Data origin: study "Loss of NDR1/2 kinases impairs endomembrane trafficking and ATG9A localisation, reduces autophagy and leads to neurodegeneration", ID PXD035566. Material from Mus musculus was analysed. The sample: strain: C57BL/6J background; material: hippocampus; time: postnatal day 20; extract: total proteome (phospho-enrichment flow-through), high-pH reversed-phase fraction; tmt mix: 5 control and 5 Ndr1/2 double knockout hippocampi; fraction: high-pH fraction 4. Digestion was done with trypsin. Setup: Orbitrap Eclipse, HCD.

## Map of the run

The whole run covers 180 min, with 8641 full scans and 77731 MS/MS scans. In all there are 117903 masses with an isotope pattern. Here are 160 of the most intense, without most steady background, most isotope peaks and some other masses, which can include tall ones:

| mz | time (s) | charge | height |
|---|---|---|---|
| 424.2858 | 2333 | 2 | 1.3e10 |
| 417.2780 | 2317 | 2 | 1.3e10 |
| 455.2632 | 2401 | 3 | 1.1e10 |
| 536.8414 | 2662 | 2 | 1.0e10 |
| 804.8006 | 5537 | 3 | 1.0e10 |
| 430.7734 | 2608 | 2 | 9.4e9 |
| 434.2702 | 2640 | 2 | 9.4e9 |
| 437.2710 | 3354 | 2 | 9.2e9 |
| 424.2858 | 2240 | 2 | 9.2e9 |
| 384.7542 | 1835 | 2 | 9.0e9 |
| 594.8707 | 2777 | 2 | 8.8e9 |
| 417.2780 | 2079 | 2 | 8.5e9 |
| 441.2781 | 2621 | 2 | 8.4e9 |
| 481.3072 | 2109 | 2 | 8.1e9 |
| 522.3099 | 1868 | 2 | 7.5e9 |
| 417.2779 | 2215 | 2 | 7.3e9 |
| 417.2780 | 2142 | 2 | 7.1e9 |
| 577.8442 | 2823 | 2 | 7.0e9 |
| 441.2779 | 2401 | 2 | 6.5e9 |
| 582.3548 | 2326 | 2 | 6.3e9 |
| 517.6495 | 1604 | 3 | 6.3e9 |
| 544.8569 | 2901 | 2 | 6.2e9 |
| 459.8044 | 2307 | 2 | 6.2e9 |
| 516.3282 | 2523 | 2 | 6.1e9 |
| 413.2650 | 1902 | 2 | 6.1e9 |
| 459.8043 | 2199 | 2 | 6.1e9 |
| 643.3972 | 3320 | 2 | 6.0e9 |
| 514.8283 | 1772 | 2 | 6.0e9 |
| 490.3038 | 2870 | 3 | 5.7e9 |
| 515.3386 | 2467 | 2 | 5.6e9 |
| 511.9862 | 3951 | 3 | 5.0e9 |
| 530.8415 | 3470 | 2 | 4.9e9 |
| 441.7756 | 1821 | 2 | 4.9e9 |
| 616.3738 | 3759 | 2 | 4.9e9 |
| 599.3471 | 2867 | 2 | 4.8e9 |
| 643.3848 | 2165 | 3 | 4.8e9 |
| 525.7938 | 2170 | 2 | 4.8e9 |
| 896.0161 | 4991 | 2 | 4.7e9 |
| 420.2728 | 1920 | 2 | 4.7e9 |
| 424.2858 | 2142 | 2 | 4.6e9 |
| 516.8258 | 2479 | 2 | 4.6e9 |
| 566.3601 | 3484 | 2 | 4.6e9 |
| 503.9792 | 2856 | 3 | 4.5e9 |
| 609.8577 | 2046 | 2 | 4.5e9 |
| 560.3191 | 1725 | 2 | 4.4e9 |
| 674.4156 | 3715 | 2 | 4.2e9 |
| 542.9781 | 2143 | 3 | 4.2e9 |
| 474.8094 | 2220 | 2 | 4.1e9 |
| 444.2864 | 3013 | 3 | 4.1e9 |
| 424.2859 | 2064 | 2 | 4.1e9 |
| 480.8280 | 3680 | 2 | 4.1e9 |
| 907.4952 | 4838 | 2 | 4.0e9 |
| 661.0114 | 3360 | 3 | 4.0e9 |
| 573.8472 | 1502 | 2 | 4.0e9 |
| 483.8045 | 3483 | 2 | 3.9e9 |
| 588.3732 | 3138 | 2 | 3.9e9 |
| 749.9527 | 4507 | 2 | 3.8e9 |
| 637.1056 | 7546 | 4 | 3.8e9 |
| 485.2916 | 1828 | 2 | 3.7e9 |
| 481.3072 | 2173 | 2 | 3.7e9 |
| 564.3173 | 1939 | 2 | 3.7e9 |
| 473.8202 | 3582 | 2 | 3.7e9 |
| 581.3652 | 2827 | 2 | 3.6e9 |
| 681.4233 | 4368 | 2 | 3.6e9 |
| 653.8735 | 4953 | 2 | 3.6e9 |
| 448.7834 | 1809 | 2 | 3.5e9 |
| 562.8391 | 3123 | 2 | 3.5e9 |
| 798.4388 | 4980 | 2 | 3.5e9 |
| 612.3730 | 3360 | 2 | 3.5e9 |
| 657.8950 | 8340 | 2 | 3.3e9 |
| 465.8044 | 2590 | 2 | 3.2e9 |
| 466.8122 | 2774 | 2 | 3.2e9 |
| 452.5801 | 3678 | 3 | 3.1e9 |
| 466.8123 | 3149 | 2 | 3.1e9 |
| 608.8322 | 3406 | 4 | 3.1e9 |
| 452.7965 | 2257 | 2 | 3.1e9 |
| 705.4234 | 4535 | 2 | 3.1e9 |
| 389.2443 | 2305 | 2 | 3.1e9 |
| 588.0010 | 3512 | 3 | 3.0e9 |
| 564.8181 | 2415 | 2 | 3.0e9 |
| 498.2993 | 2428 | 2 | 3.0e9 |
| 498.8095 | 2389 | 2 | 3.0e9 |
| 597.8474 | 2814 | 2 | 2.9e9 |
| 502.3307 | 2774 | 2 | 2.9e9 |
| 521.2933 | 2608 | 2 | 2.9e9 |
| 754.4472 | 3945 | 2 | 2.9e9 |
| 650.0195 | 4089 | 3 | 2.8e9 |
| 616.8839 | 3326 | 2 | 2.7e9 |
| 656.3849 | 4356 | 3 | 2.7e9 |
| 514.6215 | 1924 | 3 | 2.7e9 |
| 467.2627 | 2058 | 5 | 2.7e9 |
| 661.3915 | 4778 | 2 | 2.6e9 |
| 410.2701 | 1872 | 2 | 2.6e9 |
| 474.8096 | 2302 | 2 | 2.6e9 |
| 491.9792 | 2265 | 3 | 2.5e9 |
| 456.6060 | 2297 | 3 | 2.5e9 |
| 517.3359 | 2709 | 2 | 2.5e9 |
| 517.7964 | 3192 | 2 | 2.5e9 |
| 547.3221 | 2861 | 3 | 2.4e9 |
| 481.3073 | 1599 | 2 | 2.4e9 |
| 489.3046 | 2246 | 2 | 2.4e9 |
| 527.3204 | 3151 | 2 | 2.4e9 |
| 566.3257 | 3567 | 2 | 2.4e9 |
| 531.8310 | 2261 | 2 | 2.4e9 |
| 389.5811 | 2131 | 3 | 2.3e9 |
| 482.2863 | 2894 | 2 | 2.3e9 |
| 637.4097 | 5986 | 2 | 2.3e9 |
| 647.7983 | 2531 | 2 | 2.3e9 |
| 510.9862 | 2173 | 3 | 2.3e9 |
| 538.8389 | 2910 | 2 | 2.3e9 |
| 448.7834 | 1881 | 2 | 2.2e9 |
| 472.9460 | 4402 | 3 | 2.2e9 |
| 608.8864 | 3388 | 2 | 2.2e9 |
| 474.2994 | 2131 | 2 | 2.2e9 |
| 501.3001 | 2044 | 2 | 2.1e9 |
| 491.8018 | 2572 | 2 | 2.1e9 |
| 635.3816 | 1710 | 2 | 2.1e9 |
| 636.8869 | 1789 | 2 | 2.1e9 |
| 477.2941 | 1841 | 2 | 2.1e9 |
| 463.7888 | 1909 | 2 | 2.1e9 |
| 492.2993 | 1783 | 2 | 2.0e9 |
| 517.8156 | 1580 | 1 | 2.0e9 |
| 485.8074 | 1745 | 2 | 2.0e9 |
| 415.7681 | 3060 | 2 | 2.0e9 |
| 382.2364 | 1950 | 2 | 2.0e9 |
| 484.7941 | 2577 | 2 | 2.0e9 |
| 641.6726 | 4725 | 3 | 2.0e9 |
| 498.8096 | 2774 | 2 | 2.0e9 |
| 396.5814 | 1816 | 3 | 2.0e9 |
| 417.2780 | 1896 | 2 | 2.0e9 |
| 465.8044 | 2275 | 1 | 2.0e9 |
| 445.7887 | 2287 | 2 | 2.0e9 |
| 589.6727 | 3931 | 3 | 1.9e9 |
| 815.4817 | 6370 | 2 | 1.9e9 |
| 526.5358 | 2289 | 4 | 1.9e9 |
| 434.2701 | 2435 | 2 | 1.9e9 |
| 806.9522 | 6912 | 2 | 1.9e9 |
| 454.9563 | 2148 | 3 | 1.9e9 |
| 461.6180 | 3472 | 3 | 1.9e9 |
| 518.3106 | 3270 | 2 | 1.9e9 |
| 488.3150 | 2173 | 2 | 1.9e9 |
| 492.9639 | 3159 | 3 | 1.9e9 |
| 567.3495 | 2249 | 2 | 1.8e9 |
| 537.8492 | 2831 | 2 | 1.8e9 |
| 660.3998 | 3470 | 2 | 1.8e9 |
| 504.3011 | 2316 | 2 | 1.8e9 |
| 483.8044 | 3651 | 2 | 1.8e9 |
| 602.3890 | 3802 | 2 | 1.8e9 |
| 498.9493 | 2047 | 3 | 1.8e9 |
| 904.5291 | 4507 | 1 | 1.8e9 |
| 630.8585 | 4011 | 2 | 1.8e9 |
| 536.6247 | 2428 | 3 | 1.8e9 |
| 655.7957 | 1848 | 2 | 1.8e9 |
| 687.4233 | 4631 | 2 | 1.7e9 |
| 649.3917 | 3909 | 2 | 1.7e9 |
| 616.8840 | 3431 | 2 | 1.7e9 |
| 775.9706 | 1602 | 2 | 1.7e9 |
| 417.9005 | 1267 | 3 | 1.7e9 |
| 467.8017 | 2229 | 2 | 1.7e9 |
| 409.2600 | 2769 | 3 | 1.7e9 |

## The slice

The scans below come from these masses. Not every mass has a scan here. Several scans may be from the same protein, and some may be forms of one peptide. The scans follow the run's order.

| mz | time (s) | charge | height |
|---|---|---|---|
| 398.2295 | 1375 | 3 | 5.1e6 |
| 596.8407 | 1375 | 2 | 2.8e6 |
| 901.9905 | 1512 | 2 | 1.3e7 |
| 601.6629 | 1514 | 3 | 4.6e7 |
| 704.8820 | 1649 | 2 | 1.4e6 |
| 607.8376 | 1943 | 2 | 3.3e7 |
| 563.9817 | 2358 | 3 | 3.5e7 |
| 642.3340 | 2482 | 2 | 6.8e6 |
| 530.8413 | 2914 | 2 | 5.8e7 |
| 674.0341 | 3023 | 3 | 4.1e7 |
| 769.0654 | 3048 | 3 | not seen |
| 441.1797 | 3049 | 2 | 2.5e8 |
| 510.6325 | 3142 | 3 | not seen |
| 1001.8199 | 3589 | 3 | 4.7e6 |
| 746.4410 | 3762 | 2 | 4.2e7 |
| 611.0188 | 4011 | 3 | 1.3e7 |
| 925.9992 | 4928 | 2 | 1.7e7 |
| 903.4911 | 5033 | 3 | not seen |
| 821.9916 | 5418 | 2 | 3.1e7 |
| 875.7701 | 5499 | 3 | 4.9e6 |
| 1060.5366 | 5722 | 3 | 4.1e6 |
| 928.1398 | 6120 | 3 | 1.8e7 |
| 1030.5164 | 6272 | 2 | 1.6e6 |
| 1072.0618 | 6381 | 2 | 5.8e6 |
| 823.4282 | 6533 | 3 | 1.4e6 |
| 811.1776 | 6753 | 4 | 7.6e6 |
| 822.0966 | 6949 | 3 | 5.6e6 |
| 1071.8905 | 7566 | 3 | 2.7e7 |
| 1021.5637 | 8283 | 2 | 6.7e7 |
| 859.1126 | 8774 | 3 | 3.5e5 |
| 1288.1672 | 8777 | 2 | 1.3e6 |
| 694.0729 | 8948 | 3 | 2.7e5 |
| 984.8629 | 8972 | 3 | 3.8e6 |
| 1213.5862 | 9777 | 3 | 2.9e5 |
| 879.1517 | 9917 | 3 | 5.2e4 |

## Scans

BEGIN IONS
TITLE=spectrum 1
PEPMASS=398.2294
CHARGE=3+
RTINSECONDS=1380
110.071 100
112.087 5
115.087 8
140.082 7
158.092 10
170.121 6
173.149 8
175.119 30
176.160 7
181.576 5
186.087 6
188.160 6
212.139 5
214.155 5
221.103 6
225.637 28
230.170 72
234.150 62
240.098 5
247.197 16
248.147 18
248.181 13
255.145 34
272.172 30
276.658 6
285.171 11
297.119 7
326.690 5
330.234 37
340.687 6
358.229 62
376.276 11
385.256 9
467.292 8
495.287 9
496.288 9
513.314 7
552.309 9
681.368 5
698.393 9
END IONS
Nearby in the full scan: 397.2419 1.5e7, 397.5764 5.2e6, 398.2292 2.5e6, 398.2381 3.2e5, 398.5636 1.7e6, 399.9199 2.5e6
Rank 1: [TMT6plex]-QHGQQLPR [99%]
Source protein: Metabotropic glycine receptor (Gpr158, Q8C419)
Assignments:
- imm(H), 110.071
- imm(R-NH3), 112.087
- y1-NH3, 158.092
- y1, 175.119
- int GQ, 186.087
- cleaved tag, 230.170
- b2(2+), 248.147
- y2-NH3, 255.145
- y2, 272.172
- b3(2+), 276.658
- a1, 330.234
- b4(2+), 340.687
- b1, 358.229
- y3, 385.256
- a2, 467.292
- b2, 495.287
- y4-NH3, 496.288
- y4, 513.314
- b3, 552.309
- y6-NH3, 681.368
- y6, 698.393

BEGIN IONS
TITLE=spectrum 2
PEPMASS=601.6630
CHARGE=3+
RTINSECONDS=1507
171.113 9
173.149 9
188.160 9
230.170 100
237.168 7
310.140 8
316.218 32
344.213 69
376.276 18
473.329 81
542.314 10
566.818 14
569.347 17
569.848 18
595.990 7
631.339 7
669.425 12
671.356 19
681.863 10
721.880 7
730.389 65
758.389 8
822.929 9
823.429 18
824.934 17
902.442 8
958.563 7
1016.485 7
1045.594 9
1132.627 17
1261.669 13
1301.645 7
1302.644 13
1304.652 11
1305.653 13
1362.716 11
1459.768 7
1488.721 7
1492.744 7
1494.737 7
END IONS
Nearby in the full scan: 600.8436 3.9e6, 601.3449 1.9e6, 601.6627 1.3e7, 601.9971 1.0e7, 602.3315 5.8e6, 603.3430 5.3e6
Rank 1: [TMT6plex]-NPTESSGNTGRPK[TMT6plex] [99%]
Source protein: Metabotropic glycine receptor (Gpr158, Q8C419)
Assignments:
- cleaved tag, 230.170
- y2(2+), 237.168
- a1, 316.218
- b1, 344.213
- y1, 376.276
- y2, 473.329
- b3, 542.314
- y9(2+), 566.818
- precursor-NH3(3+), 595.990
- y10(2+), 631.339
- y4-NH3, 669.425
- b4, 671.356
- y11(2+), 681.863
- y12-NH3(2+), 721.880
- y12(2+), 730.389
- b5, 758.389
- b7, 902.442
- y7, 958.563
- b8, 1016.485
- y8, 1045.594
- y9, 1132.627
- y10, 1261.669
- y11, 1362.716
- y12, 1459.768

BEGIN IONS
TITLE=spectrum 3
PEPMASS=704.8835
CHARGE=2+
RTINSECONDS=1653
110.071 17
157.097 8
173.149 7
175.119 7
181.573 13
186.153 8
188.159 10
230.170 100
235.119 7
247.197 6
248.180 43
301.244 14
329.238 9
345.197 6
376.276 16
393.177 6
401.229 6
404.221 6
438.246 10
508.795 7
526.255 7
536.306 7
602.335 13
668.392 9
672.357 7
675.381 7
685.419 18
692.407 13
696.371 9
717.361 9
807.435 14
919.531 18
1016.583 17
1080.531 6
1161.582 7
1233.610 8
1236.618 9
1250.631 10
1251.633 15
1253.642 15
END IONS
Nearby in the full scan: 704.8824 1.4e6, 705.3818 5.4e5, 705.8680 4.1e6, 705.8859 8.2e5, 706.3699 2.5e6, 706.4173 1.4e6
Rank 1: [TMT6plex]-VSADDRC[Carbamidomethyl]K[TMT6plex] [99%]
Source protein: Cleavage and polyadenylation specificity factor subunit 6 (Cpsf6, Q6NVF9)
Assignments:
- cleaved tag, 230.170
- a1, 301.244
- b1, 329.238
- y1, 376.276
- y4(2+), 404.221
- y2, 536.306
- b4, 602.335
- y3-NH3, 675.381
- y3, 692.407
- precursor-NH3(2+), 696.371
- b5, 717.361
- y4, 807.435
- y7, 1080.531

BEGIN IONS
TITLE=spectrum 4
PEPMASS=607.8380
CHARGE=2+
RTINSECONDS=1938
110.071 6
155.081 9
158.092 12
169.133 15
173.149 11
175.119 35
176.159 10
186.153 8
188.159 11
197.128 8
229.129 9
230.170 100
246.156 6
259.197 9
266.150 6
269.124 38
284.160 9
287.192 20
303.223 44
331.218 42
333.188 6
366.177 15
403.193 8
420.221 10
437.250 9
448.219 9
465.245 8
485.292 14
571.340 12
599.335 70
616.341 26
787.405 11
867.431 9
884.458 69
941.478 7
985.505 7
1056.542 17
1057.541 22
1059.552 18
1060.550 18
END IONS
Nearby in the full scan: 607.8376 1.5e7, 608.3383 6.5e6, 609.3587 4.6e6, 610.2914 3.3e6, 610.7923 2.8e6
Rank 1: [TMT6plex]-TPGNPVSSAR [99%]
Source protein: CLIP-associating protein 2 (Clasp2, Q8BRT1)
Assignments:
- int PG, 155.081
- y1-NH3, 158.092
- int PV-CO, 169.133
- y1, 175.119
- int PV, 197.128
- y2-NH3, 229.129
- cleaved tag, 230.170
- y2, 246.156
- int PVS-H2O, 266.150
- int PGN, 269.124
- int PVS, 284.160
- a1, 303.223
- b1, 331.218
- y3, 333.188
- int PGNP, 366.177
- y4-NH3, 403.193
- y4, 420.221
- int PGNPV, 465.245
- b3, 485.292
- a4, 571.340
- b4, 599.335
- y6, 616.341
- y8, 787.405
- y9-NH3, 867.431
- y9, 884.458

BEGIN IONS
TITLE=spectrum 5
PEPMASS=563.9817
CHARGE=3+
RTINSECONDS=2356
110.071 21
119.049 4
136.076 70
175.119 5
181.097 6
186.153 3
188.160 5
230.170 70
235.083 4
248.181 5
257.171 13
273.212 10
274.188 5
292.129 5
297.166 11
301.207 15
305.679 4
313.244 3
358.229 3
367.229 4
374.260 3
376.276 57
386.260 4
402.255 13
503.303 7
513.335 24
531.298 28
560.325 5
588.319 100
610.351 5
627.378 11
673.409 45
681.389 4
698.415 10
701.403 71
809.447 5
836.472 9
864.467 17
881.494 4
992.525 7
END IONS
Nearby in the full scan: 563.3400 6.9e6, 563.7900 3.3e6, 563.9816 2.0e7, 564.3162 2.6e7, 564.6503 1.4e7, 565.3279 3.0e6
Rank 1: [TMT6plex]-ATEGLYQANHK[TMT6plex] [99%]
Source protein: Metabotropic glycine receptor (Gpr158, Q8C419)
Assignments:
- imm(H), 110.071
- imm(Y), 136.076
- cleaved tag, 230.170
- y2(2+), 257.171
- a1, 273.212
- int YQ, 292.129
- b1, 301.207
- y3-NH3(2+), 305.679
- a2, 374.260
- y1, 376.276
- b2, 402.255
- a3, 503.303
- y2, 513.335
- b3, 531.298
- a4, 560.325
- b4, 588.319
- y3-NH3, 610.351
- y3, 627.378
- a5, 673.409
- y4-NH3, 681.389
- y4, 698.415
- b5, 701.403
- y5-NH3, 809.447
- a6, 836.472
- b6, 864.467
- b7, 992.525

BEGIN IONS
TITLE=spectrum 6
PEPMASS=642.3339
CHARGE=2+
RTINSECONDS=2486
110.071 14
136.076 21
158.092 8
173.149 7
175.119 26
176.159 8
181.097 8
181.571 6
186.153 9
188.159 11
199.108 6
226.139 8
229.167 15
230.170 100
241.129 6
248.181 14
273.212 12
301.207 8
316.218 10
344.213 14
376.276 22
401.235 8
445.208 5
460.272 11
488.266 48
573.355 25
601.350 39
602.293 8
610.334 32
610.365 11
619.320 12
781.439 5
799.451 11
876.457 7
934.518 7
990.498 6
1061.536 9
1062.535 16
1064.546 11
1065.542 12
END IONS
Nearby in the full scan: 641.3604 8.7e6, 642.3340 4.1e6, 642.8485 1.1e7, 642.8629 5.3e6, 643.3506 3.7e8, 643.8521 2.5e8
Rank 1: [TMT6plex]-NGSIPTYM[Oxidation]R [99%]
Source protein: CLIP-associating protein 2 (Clasp2, Q8BRT1)
Assignments:
- imm(Y), 136.076
- y1-NH3, 158.092
- y1, 175.119
- cleaved tag, 230.170
- a1, 316.218
- b1, 344.213
- b2, 401.235
- a3, 460.272
- b3, 488.266
- a4, 573.355
- b4, 601.350
- precursor-CH4SO(2+), 610.334
- y5-CH4SO, 619.320
- b6-H2O, 781.439
- b6, 799.451
- y8-CH4SO, 876.457

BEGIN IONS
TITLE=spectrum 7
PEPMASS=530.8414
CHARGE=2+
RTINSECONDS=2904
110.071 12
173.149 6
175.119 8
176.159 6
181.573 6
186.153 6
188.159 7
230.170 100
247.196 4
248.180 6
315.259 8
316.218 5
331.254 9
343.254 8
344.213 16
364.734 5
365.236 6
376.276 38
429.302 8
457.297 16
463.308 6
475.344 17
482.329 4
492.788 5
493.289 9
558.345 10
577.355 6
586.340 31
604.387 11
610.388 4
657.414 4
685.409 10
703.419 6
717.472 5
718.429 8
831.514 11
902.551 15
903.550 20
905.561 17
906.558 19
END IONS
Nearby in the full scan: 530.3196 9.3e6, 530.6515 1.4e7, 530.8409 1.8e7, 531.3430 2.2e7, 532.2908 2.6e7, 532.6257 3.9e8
Rank 1: no reliable match

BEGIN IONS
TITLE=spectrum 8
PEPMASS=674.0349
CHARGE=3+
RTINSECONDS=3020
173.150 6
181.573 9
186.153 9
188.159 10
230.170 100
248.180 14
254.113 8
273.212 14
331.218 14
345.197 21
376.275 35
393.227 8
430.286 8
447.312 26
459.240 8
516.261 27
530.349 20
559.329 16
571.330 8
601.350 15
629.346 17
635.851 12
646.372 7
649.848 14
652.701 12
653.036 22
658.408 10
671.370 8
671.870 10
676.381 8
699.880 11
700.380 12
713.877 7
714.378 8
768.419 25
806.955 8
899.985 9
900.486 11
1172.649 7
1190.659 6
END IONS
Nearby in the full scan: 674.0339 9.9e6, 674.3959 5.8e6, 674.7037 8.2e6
Rank 1: [TMT6plex]-DNGIRPSSLEQM[Oxidation]AK[TMT6plex] [99%]
Source protein: Trifunctional enzyme subunit beta, mitochondrial (Hadhb, Q99JY0)
Assignments:
- cleaved tag, 230.170
- b1, 345.197
- y1, 376.275
- b5(2+), 393.227
- y2-NH3, 430.286
- y2, 447.312
- b2, 459.240
- b3, 516.261
- y3-CH4SO, 530.349
- a4, 601.350
- b4, 629.346
- b10(2+), 649.848
- precursor-CH4SO(3+), 652.701
- precursor-CH4SO(3+) isotope, 653.036
- y4-CH4SO, 658.408
- b11(2+), 713.877
- b11(2+) isotope, 714.378
- b5-NH3, 768.419

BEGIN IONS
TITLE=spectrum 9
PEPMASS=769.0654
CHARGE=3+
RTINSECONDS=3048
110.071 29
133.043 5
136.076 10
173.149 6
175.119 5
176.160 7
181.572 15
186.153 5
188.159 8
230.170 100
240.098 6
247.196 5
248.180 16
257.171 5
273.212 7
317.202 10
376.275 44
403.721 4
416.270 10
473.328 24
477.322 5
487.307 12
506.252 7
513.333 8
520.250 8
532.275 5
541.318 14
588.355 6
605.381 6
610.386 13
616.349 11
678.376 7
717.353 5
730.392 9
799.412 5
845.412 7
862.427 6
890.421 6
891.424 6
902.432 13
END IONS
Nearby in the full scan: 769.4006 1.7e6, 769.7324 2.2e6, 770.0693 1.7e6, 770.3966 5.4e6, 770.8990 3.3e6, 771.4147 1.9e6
Rank 1: [TMT6plex]-AC[Carbamidomethyl]AAGGQGHAM[Oxidation]IVEAYPK[TMT6plex] [85%]
Source protein: Trifunctional enzyme subunit beta, mitochondrial (Hadhb, Q99JY0)
Assignments:
- imm(H), 110.071
- imm(C(cam)), 133.043
- imm(Y), 136.076
- cleaved tag, 230.170
- a1, 273.212
- y1, 376.275
- y2, 473.328
- b9(2+), 520.250
- b3, 532.275
- b6, 717.353
- b7, 845.412
- b8, 902.432

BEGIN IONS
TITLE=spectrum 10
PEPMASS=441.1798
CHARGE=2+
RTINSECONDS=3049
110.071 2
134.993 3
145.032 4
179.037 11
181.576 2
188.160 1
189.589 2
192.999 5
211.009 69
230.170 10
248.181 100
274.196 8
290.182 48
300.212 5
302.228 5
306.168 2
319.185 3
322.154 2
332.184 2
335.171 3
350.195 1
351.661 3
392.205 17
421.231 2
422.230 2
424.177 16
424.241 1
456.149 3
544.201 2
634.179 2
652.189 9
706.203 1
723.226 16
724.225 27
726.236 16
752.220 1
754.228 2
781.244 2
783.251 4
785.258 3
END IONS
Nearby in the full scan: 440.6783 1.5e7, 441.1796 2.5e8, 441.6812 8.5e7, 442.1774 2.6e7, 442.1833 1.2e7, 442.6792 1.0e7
Rank 1: no reliable match

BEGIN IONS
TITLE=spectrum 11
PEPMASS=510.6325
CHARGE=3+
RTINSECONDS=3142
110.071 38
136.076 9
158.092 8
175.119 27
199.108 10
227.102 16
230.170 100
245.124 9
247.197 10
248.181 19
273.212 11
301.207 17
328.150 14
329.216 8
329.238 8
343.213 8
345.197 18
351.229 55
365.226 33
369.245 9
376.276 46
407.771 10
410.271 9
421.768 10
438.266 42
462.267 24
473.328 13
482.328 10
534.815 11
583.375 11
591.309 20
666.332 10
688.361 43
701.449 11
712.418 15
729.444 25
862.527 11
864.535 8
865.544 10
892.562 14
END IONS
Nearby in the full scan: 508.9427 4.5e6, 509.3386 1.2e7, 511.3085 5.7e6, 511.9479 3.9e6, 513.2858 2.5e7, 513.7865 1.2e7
Rank 1: [TMT6plex]-RITEIPETVSR [99%]
Source protein: Metabotropic glycine receptor (Gpr158, Q8C419)
Assignments:
- y1-NH3, 158.092
- y1, 175.119
- cleaved tag, 230.170
- y2-NH3, 245.124
- int PET, 328.150
- b4(2+), 365.226
- b5(2+), 421.768
- y4, 462.267
- b2-NH3, 482.328
- b7(2+), 534.815
- b3-NH3, 583.375
- y5, 591.309
- y6, 688.361
- a4, 701.449
- b4-NH3, 712.418
- b4, 729.444

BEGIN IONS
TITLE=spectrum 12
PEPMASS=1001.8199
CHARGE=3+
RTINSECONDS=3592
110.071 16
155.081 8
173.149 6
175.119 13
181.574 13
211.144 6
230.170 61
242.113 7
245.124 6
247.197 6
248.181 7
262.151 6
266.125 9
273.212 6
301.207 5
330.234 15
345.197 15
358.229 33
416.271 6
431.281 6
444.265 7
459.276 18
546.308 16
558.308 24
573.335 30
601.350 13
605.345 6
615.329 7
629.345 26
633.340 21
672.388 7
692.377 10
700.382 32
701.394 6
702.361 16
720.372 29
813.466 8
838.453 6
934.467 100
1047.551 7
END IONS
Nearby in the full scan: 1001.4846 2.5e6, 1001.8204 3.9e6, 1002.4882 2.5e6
Rank 1: [TMT6plex]-QTSSSVDIIPGSC[Carbamidomethyl]NSSNNSHQPLTSR at M+1 [90%]
Source protein: Metabotropic glycine receptor (Gpr158, Q8C419)
Assignments:
- imm(H), 110.071
- int PG, 155.081
- y1, 175.119
- int IP, 211.144
- cleaved tag, 230.170
- int PGS, 242.113
- y2-NH3, 245.124
- y2, 262.151
- int HQ, 266.125
- a1, 330.234
- b1, 358.229
- a2, 431.281
- b2, 459.276
- b3, 546.308
- y5, 573.335
- a4, 605.345
- b4-H2O, 615.329
- b4, 633.340
- a5, 692.377
- y6, 701.394
- b5-H2O, 702.361
- b5, 720.372
- y7, 838.453
- b7, 934.467
- b8, 1047.551

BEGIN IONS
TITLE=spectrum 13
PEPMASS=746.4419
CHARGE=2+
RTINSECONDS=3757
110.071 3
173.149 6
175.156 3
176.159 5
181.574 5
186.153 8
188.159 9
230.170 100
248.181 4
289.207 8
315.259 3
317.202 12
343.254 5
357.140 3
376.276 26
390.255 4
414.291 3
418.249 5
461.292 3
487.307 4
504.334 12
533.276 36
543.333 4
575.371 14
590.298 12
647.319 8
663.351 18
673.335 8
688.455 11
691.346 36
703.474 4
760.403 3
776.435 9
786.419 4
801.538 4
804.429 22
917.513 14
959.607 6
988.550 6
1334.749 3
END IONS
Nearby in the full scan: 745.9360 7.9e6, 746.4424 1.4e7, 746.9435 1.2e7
Rank 1: [TMT6plex]-STDGTILAQK[TMT6plex] [99%]
Source protein: Metabotropic glycine receptor (Gpr158, Q8C419)
Assignments:
- cleaved tag, 230.170
- a1, 289.207
- b1, 317.202
- y1, 376.276
- a2, 390.255
- b2, 418.249
- y2-NH3, 487.307
- y2, 504.334
- b3, 533.276
- y3, 575.371
- b4, 590.298
- a5, 663.351
- b5-H2O, 673.335
- y4, 688.455
- b5, 691.346
- a6, 776.435
- b6-H2O, 786.419
- y5, 801.538
- b6, 804.429
- b7, 917.513
- y7, 959.607
- b8, 988.550

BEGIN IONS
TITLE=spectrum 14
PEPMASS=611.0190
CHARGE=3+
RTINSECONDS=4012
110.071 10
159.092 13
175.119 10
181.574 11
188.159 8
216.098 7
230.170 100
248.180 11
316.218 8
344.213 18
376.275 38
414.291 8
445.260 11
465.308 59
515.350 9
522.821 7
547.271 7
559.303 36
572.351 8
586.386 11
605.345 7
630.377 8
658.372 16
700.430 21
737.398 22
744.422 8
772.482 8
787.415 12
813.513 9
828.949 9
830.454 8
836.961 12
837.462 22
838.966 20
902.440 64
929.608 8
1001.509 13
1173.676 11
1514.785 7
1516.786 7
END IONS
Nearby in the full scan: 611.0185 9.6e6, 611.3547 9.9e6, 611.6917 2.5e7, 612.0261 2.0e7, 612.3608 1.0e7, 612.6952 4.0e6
Rank 1: [TMT6plex]-NTNVEDVLNARK[TMT6plex] [99%]
Source protein: Coiled-coil domain-containing protein 43 (Ccdc43, Q9CR29)
Assignments:
- int TN, 216.098
- cleaved tag, 230.170
- a1, 316.218
- b1, 344.213
- y1, 376.275
- b2, 445.260
- y6(2+), 465.308
- y2-NH3, 515.350
- y7(2+), 522.821
- b3, 559.303
- y3-NH3, 586.386
- precursor-NH3(3+), 605.345
- a4, 630.377
- b4, 658.372
- y4-NH3, 700.430
- y11(2+), 744.422
- b5, 787.415
- y5-NH3, 813.513
- b6, 902.440
- y6, 929.608
- b7, 1001.509
- y8, 1173.676

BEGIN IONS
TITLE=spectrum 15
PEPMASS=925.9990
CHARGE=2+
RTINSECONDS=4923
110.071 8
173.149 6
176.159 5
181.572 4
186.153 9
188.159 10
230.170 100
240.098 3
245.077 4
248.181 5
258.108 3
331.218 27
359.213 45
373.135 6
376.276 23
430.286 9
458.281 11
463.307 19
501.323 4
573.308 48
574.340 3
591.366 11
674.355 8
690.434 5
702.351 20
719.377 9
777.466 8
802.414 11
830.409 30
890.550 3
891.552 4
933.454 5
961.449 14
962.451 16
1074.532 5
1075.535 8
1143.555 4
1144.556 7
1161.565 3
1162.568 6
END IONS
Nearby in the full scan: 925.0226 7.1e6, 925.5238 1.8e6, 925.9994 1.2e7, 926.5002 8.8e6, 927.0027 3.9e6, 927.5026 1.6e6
Rank 1: [TMT6plex]-EVDEQMLSVQSK[TMT6plex] [99%]
Source protein: Tubulin beta-4A chain (Tubb4a, Q9D6F9)
Assignments:
- cleaved tag, 230.170
- int EQ-H2O, 240.098
- int DE, 245.077
- int EQ, 258.108
- a1, 331.218
- b1, 359.213
- int DEQ, 373.135
- y1, 376.276
- a2, 430.286
- b2, 458.281
- y2, 463.307
- b3, 573.308
- y3-NH3, 574.340
- y3, 591.366
- a4, 674.355
- y4, 690.434
- b4, 702.351
- y5, 777.466
- a5, 802.414
- b5, 830.409
- y6, 890.550
- a6, 933.454
- b6, 961.449
- b6 isotope, 962.451
- b7, 1074.532
- b8-H2O, 1143.555
- b8, 1161.565

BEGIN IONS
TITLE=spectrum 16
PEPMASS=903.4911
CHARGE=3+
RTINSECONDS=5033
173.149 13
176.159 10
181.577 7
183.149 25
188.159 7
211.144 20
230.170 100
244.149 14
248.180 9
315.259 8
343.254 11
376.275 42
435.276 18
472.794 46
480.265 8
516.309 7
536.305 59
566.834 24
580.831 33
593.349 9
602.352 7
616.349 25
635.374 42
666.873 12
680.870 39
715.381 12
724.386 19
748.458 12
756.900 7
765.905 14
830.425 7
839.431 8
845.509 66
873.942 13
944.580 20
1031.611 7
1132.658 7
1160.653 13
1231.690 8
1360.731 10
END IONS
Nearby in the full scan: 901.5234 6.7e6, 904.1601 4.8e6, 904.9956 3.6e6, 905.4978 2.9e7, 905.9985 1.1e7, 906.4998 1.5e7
Rank 1: [TMT6plex]-LK[TMT6plex]EDSEAESTESVPLVC[Carbamidomethyl]K[TMT6plex] [85%]; alternatively [TMT6plex]-LK[TMT6plex]EDSEAESETSVPLVC[Carbamidomethyl]K[TMT6plex] [10%]
The peaks leave doubt about the order of one residue pair.
Source protein: Metabotropic glycine receptor (Gpr158, Q8C419)
Assignments for the leading candidate:
- int PL-CO, 183.149
- int PL, 211.144
- cleaved tag, 230.170
- a1, 315.259
- b1, 343.254
- y1, 376.275
- b4(2+), 472.794
- b5(2+), 516.309
- y2, 536.305
- b6(2+), 580.831
- b7(2+), 616.349
- y3, 635.374
- b8(2+), 680.870
- b9-H2O(2+), 715.381
- b9(2+), 724.386
- y4, 748.458
- b10-H2O(2+), 765.905
- b11-H2O(2+), 830.425
- b11(2+), 839.431
- y5, 845.509
- b12-H2O(2+), 873.942
- b4, 944.580
- b5, 1031.611
- a6, 1132.658
- b6, 1160.653
- b7, 1231.690
- b8, 1360.731

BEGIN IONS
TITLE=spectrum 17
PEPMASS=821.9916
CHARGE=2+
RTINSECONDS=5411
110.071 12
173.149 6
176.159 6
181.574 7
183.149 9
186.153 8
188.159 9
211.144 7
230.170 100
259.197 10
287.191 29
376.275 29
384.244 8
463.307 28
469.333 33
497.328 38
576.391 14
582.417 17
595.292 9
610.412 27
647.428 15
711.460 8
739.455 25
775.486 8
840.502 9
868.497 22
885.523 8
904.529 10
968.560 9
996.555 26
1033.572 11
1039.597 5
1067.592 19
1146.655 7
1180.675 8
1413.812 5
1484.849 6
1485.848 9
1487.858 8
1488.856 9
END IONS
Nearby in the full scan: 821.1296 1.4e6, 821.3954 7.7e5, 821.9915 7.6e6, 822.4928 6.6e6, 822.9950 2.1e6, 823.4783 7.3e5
Rank 1: [TMT6plex]-GPLLEEQALSK[TMT6plex] [99%]
Source protein: Protein FAM98B (Fam98b, Q80VD1)
Assignments:
- int PL-CO, 183.149
- int PL, 211.144
- cleaved tag, 230.170
- a1, 259.197
- b1, 287.191
- y1, 376.275
- b2, 384.244
- y2, 463.307
- a3, 469.333
- b3, 497.328
- y3, 576.391
- a4, 582.417
- b4, 610.412
- y4, 647.428
- a5, 711.460
- b5, 739.455
- y5, 775.486
- a6, 840.502
- b6, 868.497
- y6, 904.529
- a7, 968.560
- b7, 996.555
- y7, 1033.572
- a8, 1039.597
- b8, 1067.592
- y8, 1146.655
- b9, 1180.675

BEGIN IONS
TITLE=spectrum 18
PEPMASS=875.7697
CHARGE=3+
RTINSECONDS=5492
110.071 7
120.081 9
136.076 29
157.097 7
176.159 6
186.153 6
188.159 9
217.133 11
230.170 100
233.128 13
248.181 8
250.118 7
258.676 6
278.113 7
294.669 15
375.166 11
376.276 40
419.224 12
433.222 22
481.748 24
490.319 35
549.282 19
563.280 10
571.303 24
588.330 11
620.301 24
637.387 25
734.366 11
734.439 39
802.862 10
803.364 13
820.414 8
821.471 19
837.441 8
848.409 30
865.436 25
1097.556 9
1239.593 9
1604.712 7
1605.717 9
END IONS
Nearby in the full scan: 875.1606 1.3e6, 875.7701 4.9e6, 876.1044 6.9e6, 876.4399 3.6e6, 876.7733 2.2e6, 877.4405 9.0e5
Rank 1: [TMT6plex]-SRDYNPYNYSDSISPFNK[TMT6plex] [99%]
Source protein: CLIP-associating protein 2 (Clasp2, Q8BRT1)
Assignments:
- imm(F), 120.081
- imm(Y), 136.076
- cleaved tag, 230.170
- int YN-CO, 250.118
- int YN, 278.113
- b3(2+), 294.669
- int YNP, 375.166
- y1, 376.276
- b5(2+), 433.222
- b6(2+), 481.748
- y2, 490.319
- b7(2+), 563.280
- b3-NH3, 571.303
- b3, 588.330
- b8(2+), 620.301
- y3, 637.387
- b4-NH3, 734.366
- y4, 734.439
- b11(2+), 802.862
- b11(2+) isotope, 803.364
- y5, 821.471
- a5, 837.441
- b5-NH3, 848.409
- b5, 865.436
- b8, 1239.593
- b11, 1604.712
- b11 isotope, 1605.717

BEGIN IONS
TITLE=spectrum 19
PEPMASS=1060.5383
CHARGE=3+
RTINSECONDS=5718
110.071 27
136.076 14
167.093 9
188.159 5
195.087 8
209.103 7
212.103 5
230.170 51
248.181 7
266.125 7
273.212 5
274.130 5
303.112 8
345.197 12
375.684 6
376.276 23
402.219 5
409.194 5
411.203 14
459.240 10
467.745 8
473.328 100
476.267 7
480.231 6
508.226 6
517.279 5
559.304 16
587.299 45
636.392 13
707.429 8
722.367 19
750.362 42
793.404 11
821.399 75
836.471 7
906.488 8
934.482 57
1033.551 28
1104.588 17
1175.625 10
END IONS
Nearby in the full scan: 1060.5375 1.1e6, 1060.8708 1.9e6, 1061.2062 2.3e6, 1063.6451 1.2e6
Rank 1: [TMT6plex]-DGGQYALVAAC[Carbamidomethyl]AAGGQGHAM[Oxidation]IVEAYPK[TMT6plex] [99%]
Source protein: Trifunctional enzyme subunit beta, mitochondrial (Hadhb, Q99JY0)
Assignments:
- imm(H), 110.071
- imm(Y), 136.076
- int GH-CO, 167.093
- int GH, 195.087
- int HA, 209.103
- cleaved tag, 230.170
- int GHA, 266.125
- int AAC[Carbamidomethyl], 303.112
- b1, 345.197
- y1, 376.276
- b2, 402.219
- b3, 459.240
- y2, 473.328
- a4, 559.304
- b4, 587.299
- y3, 636.392
- y4, 707.429
- a5, 722.367
- b5, 750.362
- a6, 793.404
- b6, 821.399
- y5, 836.471
- a7, 906.488
- b7, 934.482
- b8, 1033.551
- b9, 1104.588
- b10, 1175.625

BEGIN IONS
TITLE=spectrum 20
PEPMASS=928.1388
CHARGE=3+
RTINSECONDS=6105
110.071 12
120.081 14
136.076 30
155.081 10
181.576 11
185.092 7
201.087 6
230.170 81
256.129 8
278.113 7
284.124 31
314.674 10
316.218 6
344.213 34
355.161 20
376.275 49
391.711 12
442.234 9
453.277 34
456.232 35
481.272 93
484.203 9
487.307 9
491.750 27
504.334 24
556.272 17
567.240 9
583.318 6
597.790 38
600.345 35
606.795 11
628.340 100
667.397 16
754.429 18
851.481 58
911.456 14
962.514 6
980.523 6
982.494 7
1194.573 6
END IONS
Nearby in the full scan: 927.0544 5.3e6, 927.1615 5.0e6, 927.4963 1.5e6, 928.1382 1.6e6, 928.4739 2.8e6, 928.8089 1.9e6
Rank 1: [TMT6plex]-NHFPGEAETLYNSLEPSYQK[TMT6plex] [99%]
Source protein: CLIP-associating protein 2 (Clasp2, Q8BRT1)
Assignments:
- imm(H), 110.071
- imm(F), 120.081
- imm(Y), 136.076
- int PG, 155.081
- int PS, 185.092
- int EA, 201.087
- cleaved tag, 230.170
- int YN, 278.113
- int PGE, 284.124
- b3(2+), 314.674
- a1, 316.218
- b1, 344.213
- int PGEA, 355.161
- y1, 376.275
- b5(2+), 391.711
- a2, 453.277
- b6(2+), 456.232
- b2, 481.272
- int PGEAE, 484.203
- y2-NH3, 487.307
- b7(2+), 491.750
- y2, 504.334
- b8(2+), 556.272
- b9-H2O(2+), 597.790
- a3, 600.345
- b9(2+), 606.795
- b3, 628.340
- y3, 667.397
- y4, 754.429
- y5, 851.481
- b6, 911.456
- y6-H2O, 962.514
- y6, 980.523
- b7, 982.494
- b9-H2O, 1194.573

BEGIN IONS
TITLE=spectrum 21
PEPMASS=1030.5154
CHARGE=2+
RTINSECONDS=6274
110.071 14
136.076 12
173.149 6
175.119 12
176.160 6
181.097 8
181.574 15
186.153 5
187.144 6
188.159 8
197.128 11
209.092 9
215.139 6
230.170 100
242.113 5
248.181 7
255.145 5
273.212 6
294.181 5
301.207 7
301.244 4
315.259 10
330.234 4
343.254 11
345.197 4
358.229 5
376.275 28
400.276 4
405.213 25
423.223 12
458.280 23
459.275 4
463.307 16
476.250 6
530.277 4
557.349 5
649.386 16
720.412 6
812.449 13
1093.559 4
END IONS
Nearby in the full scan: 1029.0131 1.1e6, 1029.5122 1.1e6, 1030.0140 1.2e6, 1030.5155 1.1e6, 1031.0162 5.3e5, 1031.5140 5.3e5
Rank 1: [TMT6plex]-IN[Deamidated]VYYNEATGGNYVPR [75%]
Source protein: Tubulin beta-4A chain (Tubb4a, Q9D6F9), if the peptide is right
Assignments:
- imm(Y), 136.076
- y1, 175.119
- cleaved tag, 230.170
- y2-NH3, 255.145
- a1, 315.259
- b1, 343.254
- b2, 458.280
- b3, 557.349
- b4, 720.412

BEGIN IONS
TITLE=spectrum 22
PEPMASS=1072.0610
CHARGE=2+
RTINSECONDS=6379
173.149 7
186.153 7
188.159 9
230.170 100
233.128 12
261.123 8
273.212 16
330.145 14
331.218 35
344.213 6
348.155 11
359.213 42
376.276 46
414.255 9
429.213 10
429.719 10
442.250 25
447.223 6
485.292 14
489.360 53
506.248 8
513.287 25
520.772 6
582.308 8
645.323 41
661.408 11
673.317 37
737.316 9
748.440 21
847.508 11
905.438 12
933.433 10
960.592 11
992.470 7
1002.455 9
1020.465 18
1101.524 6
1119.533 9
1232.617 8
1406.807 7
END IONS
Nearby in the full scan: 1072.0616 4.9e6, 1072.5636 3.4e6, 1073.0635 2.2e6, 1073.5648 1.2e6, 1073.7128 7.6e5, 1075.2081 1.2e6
Rank 1: [TMT6plex]-EM[Oxidation]AC[Carbamidomethyl]PYSVLVSGDIK[TMT6plex] [99%]
Source protein: Protein FAM98B (Fam98b, Q80VD1)
Assignments:
- cleaved tag, 230.170
- int PYS-H2O, 330.145
- a1, 331.218
- int PYS, 348.155
- b1, 359.213
- y1, 376.276
- b2-CH4SO, 442.250
- int PYSV, 447.223
- y2, 489.360
- b2, 506.248
- b3-CH4SO, 513.287
- y4, 661.408
- b4-CH4SO, 673.317
- b4, 737.316
- y5, 748.440
- y6, 847.508
- b6-CH4SO, 933.433
- y7, 960.592
- b7-CH4SO, 1020.465
- b8-CH4SO, 1119.533
- b9-CH4SO, 1232.617
- y11, 1406.807

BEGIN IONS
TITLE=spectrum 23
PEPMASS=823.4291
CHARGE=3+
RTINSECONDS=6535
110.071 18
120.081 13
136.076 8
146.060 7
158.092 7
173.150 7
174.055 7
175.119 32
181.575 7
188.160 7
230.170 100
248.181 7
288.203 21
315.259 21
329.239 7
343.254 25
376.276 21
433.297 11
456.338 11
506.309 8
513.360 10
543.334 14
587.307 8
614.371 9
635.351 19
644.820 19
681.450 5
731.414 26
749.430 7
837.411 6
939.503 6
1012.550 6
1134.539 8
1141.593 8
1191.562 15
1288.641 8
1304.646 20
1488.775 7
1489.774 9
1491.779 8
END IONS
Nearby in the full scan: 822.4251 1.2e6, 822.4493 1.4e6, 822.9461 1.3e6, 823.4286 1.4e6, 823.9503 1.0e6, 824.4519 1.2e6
Rank 1: [TMT6plex]-SREQTVQDDLQW[Trp->Kynurenin]YQALVR [40%]
Source protein: Metabotropic glycine receptor (Gpr158, Q8C419), if the peptide is right
Assignments:
- imm(Y), 136.076
- y1-NH3, 158.092
- y1, 175.119
- cleaved tag, 230.170
- b8(2+), 587.307
- b9(2+), 644.820
- y6, 749.430
- y7, 939.503
- b9, 1288.641

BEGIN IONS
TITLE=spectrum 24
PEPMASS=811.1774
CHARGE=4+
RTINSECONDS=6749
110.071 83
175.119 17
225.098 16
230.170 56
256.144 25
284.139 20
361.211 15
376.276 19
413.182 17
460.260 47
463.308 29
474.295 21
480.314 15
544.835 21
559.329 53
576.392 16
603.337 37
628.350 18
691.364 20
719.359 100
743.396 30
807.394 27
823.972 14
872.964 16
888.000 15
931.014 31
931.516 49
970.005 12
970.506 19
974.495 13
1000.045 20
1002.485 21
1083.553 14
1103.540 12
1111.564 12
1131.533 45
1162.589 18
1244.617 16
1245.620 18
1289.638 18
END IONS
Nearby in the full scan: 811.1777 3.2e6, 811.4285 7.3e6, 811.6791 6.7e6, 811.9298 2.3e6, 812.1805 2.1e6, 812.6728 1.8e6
Rank 1: [TMT6plex]-TEVC[Carbamidomethyl]PWEIHSQSLLEDENRLISK[TMT6plex] [99%]
Source protein: Metabotropic glycine receptor (Gpr158, Q8C419)
Assignments:
- imm(H), 110.071
- int HS, 225.098
- cleaved tag, 230.170
- int PW-CO, 256.144
- int PW, 284.139
- y1, 376.276
- int PWE, 413.182
- b2, 460.260
- y2, 463.308
- y6(2+), 480.314
- y7(2+), 544.835
- b3, 559.329
- y3, 576.392
- a4, 691.364
- b4, 719.359
- y14(2+), 931.014
- y14(2+) isotope, 931.516
- a6, 974.495
- b6, 1002.485
- a7, 1103.540
- b7, 1131.533
- b8, 1244.617
- b8 isotope, 1245.620

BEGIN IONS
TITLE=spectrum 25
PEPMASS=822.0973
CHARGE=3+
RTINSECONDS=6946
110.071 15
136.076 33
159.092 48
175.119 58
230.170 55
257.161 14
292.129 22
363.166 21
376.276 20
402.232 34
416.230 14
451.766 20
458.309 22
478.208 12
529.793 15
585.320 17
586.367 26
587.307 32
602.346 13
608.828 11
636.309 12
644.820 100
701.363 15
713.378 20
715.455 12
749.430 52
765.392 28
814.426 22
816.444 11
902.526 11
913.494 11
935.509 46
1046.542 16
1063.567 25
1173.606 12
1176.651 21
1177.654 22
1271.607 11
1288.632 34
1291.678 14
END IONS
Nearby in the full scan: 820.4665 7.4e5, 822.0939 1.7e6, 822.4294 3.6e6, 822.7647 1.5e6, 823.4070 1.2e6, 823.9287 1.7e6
Rank 1: [TMT6plex]-SREQTVQDDLQWYQALVR [99%]
Source protein: Metabotropic glycine receptor (Gpr158, Q8C419)
Assignments:
- imm(Y), 136.076
- imm(W), 159.092
- y1, 175.119
- cleaved tag, 230.170
- y2-NH3, 257.161
- int YQ, 292.129
- int YQA, 363.166
- b5(2+), 416.230
- y4, 458.309
- int QWY, 478.208
- b7(2+), 529.793
- b3-NH3, 585.320
- y5, 586.367
- b8(2+), 587.307
- b3, 602.346
- b9-NH3(2+), 636.309
- b9(2+), 644.820
- b10(2+), 701.363
- b4-NH3, 713.378
- y6, 749.430
- b11(2+), 765.392
- b5-NH3, 814.426
- b6-NH3, 913.494
- y7, 935.509
- y8-NH3, 1046.542
- y8, 1063.567
- b8, 1173.606
- y9, 1176.651
- y9 isotope, 1177.654
- b9-NH3, 1271.607
- b9, 1288.632
- y10, 1291.678

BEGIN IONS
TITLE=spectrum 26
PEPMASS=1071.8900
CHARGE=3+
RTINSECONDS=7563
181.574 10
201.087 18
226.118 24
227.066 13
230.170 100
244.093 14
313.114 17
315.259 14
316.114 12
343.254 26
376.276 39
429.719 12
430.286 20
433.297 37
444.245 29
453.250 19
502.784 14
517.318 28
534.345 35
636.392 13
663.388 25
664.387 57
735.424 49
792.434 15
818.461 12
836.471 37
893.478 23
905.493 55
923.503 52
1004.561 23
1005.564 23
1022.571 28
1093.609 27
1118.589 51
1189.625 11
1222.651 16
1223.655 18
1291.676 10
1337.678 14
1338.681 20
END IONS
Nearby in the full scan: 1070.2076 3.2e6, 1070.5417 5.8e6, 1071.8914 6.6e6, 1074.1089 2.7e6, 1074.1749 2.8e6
Rank 1: no confident match
A peptide near this m/z would explain some peaks: [TMT6plex]-LSSFATSVAEDQSVASLTAPQTEETGK[TMT6plex] (3+), giving y1 376.276, b2 430.286, y2 433.297, b3 517.318, y3 534.345, y4 663.388, b4 664.387, b5 735.424, y5 792.434, b6 836.471, y6 893.478, b7 923.503, b8 1022.571, b9 1093.609, y8 1118.589, y9 1189.625, b10 1222.651, b11 1337.678

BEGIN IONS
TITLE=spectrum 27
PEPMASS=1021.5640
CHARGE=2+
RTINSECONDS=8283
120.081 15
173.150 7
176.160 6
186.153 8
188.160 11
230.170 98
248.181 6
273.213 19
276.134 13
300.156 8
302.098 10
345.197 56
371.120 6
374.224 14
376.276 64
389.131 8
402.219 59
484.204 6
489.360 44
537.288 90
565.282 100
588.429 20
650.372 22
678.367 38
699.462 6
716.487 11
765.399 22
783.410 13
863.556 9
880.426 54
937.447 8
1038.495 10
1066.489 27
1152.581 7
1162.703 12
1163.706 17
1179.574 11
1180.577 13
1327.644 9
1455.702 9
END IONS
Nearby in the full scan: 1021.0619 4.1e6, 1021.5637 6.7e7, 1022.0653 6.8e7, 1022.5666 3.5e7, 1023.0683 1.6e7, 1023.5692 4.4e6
Rank 1: no peptide assigned

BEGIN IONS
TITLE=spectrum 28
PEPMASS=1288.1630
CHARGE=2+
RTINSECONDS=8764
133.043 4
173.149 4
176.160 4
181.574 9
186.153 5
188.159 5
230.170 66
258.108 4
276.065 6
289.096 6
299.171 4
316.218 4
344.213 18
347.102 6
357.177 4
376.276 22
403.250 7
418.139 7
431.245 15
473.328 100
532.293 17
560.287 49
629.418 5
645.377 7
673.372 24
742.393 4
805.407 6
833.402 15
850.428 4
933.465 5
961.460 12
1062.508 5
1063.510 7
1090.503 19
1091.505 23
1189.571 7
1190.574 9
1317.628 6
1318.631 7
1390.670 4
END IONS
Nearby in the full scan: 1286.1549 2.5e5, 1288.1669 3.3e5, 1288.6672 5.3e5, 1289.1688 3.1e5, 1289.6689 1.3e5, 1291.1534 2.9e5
Rank 1: [TMT6plex]-NSEIC[Carbamidomethyl]QEVQAVC[Carbamidomethyl]DALGVPK[TMT6plex] [99%]
Source protein: Protein FAM98B (Fam98b, Q80VD1)
Assignments:
- imm(C(cam)), 133.043
- cleaved tag, 230.170
- int QE, 258.108
- int C[Carbamidomethyl]D, 276.065
- int C[Carbamidomethyl]Q, 289.096
- int VQA, 299.171
- a1, 316.218
- b1, 344.213
- int C[Carbamidomethyl]DA, 347.102
- int QEV, 357.177
- y1, 376.276
- a2, 403.250
- int C[Carbamidomethyl]QE, 418.139
- b2, 431.245
- y2, 473.328
- a3, 532.293
- b3, 560.287
- y4, 629.418
- a4, 645.377
- b4, 673.372
- a5, 805.407
- b5, 833.402
- a6, 933.465
- b6, 961.460
- a7, 1062.508
- b7, 1090.503
- b7 isotope, 1091.505
- b8, 1189.571
- b8 isotope, 1190.574
- b9, 1317.628
- b9 isotope, 1318.631

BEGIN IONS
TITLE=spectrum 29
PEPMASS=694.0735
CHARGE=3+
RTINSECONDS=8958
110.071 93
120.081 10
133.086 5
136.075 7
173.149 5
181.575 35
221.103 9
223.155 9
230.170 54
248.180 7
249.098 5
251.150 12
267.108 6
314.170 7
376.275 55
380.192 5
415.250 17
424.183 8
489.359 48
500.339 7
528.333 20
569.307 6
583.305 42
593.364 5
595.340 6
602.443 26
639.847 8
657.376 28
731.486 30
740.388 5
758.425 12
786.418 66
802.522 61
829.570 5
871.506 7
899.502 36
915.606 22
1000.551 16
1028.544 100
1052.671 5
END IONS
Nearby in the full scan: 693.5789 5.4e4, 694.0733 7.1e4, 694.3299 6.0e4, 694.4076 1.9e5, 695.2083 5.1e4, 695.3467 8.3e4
Rank 1: [TMT6plex]-GQIEELEHLAEILK[TMT6plex] [99%]
Source protein: Protein fantom (Rpgrip1l, Q8CG73)
Assignments:
- imm(H), 110.071
- int HL-CO, 223.155
- cleaved tag, 230.170
- int EH-H2O, 249.098
- int HL, 251.150
- int EH, 267.108
- int LAE, 314.170
- y1, 376.275
- int LEH, 380.192
- b2, 415.250
- y2, 489.359
- a3, 500.339
- b3, 528.333
- b8(2+), 583.305
- y3, 602.443
- b9(2+), 639.847
- b4, 657.376
- y4, 731.486
- a5, 758.425
- b5, 786.418
- y5, 802.522
- a6, 871.506
- b6, 899.502
- y6, 915.606
- a7, 1000.551
- b7, 1028.544
- y7, 1052.671

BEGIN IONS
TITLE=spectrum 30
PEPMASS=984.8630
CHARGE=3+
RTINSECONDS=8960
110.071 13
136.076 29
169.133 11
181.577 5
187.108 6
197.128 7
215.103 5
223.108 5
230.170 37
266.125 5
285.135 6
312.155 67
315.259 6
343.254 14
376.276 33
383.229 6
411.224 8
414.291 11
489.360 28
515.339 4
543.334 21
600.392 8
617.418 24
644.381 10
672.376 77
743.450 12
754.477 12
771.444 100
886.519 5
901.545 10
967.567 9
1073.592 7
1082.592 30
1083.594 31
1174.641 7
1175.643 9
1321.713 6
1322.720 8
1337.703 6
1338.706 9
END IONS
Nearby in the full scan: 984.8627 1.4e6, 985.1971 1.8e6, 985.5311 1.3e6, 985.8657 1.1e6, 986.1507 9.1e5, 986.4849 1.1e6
Rank 1: [TMT6plex]-LAEEVPVDVASYLYTGDFHQLK[TMT6plex] [99%]
Source protein: Metabotropic glycine receptor (Gpr158, Q8C419)
Assignments:
- imm(H), 110.071
- imm(Y), 136.076
- int VP-CO, 169.133
- int VD-CO, 187.108
- int VP, 197.128
- int VD, 215.103
- cleaved tag, 230.170
- int HQ, 266.125
- int FH, 285.135
- int PVD, 312.155
- a1, 315.259
- b1, 343.254
- y1, 376.276
- int VPVD, 411.224
- b2, 414.291
- y2, 489.360
- a3, 515.339
- b3, 543.334
- y3-NH3, 600.392
- y3, 617.418
- a4, 644.381
- b4, 672.376
- a5, 743.450
- y4, 754.477
- b5, 771.444
- y5, 901.545
- b7, 967.567
- y7, 1073.592
- b8, 1082.592
- b8 isotope, 1083.594
- y8, 1174.641
- y8 isotope, 1175.643
- b11-H2O, 1321.713
- b11-H2O isotope, 1322.720
- y9, 1337.703
- y9 isotope, 1338.706

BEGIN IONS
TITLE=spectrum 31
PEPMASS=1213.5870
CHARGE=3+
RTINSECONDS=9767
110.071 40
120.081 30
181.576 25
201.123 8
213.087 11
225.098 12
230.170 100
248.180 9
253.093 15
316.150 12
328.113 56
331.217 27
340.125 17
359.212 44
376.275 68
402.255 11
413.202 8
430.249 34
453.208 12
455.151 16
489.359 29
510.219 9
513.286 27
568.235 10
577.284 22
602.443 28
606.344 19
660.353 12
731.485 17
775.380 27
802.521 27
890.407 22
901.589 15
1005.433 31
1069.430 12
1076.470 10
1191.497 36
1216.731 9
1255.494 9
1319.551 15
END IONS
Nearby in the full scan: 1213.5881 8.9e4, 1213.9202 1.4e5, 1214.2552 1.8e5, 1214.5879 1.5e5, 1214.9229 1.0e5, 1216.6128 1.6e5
Rank 1: [TMT6plex]-EAM[Oxidation]FDDDADQFPDDLSLDHSDLVAELLK[TMT6plex] [90%]
Source protein: CLIP-associating protein 2 (Clasp2, Q8BRT1)
Assignments:
- imm(H), 110.071
- imm(F), 120.081
- int LS, 201.123
- int PD, 213.087
- int HS, 225.098
- cleaved tag, 230.170
- int DH, 253.093
- int DLS, 316.150
- int PDD, 328.113
- a1, 331.217
- int DHS, 340.125
- b1, 359.212
- y1, 376.275
- a2, 402.255
- b2, 430.249
- int SLDH, 453.208
- int DHSD, 455.151
- y2, 489.359
- b3-CH4SO, 513.286
- b3, 577.284
- y3, 602.443
- b4-CH4SO, 660.353
- y4, 731.485
- b5-CH4SO, 775.380
- y5, 802.521
- b6-CH4SO, 890.407
- y6, 901.589
- b7-CH4SO, 1005.433
- b7, 1069.430
- b8-CH4SO, 1076.470
- b9-CH4SO, 1191.497
- y9, 1216.731
- b9, 1255.494
- b10-CH4SO, 1319.551

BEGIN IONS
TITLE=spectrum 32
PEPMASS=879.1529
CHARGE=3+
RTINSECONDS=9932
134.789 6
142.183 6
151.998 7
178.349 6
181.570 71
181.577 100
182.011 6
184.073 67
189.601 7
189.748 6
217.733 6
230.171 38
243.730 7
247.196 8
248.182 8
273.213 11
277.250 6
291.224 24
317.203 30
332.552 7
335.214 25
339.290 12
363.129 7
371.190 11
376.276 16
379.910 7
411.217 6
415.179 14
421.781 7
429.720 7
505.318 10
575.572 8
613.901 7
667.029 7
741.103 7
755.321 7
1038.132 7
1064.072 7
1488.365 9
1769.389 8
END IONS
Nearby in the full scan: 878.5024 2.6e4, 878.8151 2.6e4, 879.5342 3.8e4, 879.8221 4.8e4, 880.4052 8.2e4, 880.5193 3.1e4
Rank 1: unassigned

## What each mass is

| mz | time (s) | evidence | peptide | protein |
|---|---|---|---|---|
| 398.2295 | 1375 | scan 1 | [TMT6plex]-QHGQQLPR | Gpr158 |
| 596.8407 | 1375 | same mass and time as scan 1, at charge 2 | [TMT6plex]-QHGQQLPR | Gpr158 |
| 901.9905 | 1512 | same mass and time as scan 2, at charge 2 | [TMT6plex]-NPTESSGNTGRPK[TMT6plex] | Gpr158 |
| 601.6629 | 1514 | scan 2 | [TMT6plex]-NPTESSGNTGRPK[TMT6plex] | Gpr158 |
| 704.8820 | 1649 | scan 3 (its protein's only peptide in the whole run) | [TMT6plex]-VSADDRC[Carbamidomethyl]K[TMT6plex] | Cpsf6 (rests on one peptide) |
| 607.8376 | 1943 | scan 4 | [TMT6plex]-TPGNPVSSAR | Clasp2 |
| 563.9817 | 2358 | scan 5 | [TMT6plex]-ATEGLYQANHK[TMT6plex] | Gpr158 |
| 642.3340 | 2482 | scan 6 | [TMT6plex]-NGSIPTYM[Oxidation]R | Clasp2 |
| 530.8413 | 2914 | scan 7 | unlabelled | - |
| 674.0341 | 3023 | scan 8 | [TMT6plex]-DNGIRPSSLEQM[Oxidation]AK[TMT6plex] | Hadhb |
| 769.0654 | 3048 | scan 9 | [TMT6plex]-AC[Carbamidomethyl]AAGGQGHAM[Oxidation]IVEAYPK[TMT6plex] | Hadhb |
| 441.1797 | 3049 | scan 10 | unlabelled | - |
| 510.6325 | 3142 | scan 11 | [TMT6plex]-RITEIPETVSR | Gpr158 |
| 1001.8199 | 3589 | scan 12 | [TMT6plex]-QTSSSVDIIPGSC[Carbamidomethyl]NSSNNSHQPLTSR at M+1 | Gpr158 |
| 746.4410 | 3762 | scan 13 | [TMT6plex]-STDGTILAQK[TMT6plex] | Gpr158 |
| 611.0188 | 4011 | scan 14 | [TMT6plex]-NTNVEDVLNARK[TMT6plex] | Ccdc43 |
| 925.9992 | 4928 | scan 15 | [TMT6plex]-EVDEQMLSVQSK[TMT6plex] | Tubb4a |
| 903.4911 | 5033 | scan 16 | [TMT6plex]-LK[TMT6plex]EDSEAESTESVPLVC[Carbamidomethyl]K[TMT6plex] | Gpr158 |
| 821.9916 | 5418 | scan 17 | [TMT6plex]-GPLLEEQALSK[TMT6plex] | Fam98b |
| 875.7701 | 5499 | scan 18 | [TMT6plex]-SRDYNPYNYSDSISPFNK[TMT6plex] | Clasp2 |
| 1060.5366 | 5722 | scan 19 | [TMT6plex]-DGGQYALVAAC[Carbamidomethyl]AAGGQGHAM[Oxidation]IVEAYPK[TMT6plex] | Hadhb |
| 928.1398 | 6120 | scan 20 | [TMT6plex]-NHFPGEAETLYNSLEPSYQK[TMT6plex] | Clasp2 |
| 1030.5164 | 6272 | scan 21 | [TMT6plex]-IN[Deamidated]VYYNEATGGNYVPR (uncertain) | Tubb4a, if the peptide is right |
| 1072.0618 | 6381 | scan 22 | [TMT6plex]-EM[Oxidation]AC[Carbamidomethyl]PYSVLVSGDIK[TMT6plex] | Fam98b |
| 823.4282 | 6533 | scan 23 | [TMT6plex]-SREQTVQDDLQW[Trp->Kynurenin]YQALVR (only a guess) | Gpr158, if the peptide is right |
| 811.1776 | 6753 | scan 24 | [TMT6plex]-TEVC[Carbamidomethyl]PWEIHSQSLLEDENRLISK[TMT6plex] | Gpr158 |
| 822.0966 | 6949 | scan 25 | [TMT6plex]-SREQTVQDDLQWYQALVR | Gpr158 |
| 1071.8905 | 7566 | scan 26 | unlabelled | - |
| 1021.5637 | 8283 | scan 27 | unlabelled | - |
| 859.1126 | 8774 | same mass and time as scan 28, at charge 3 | [TMT6plex]-NSEIC[Carbamidomethyl]QEVQAVC[Carbamidomethyl]DALGVPK[TMT6plex] | Fam98b |
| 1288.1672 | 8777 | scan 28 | [TMT6plex]-NSEIC[Carbamidomethyl]QEVQAVC[Carbamidomethyl]DALGVPK[TMT6plex] | Fam98b |
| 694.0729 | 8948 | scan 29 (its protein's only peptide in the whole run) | [TMT6plex]-GQIEELEHLAEILK[TMT6plex] | Rpgrip1l (rests on one peptide) |
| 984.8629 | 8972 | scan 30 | [TMT6plex]-LAEEVPVDVASYLYTGDFHQLK[TMT6plex] | Gpr158 |
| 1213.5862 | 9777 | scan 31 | [TMT6plex]-EAM[Oxidation]FDDDADQFPDDLSLDHSDLVAELLK[TMT6plex] | Clasp2 |
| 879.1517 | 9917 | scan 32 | unlabelled | - |

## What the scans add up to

- Scans 1, 2, 5, 11, 12, 13, 16, 24, 25 and 30: 10 peptides of Metabotropic glycine receptor (Gpr158, Q8C419). These scans cover residues 44-51, 64-95, 145-162, 757-767, 791-803, 861-878, 1048-1058, 1063-1085 and 1137-1162 of its 1200 residues. Scan 23 may belong here too.
- Scans 4, 6, 18, 20 and 31: 5 peptides of CLIP-associating protein 2 (Clasp2, Q8BRT1). These scans cover residues 40-49, 289-308, 635-643, 1008-1025 and 1030-1057 of its 1286 residues.
- Scans 8, 9 and 19: 3 peptides of Trifunctional enzyme subunit beta, mitochondrial (Hadhb, Q99JY0). These scans cover residues 279-292 and 449-475 of its 475 residues.
- Scans 17, 22 and 28: 3 peptides of Protein FAM98B (Fam98b, Q80VD1). These scans cover residues 27-37, 90-104 and 143-161 of its 429 residues.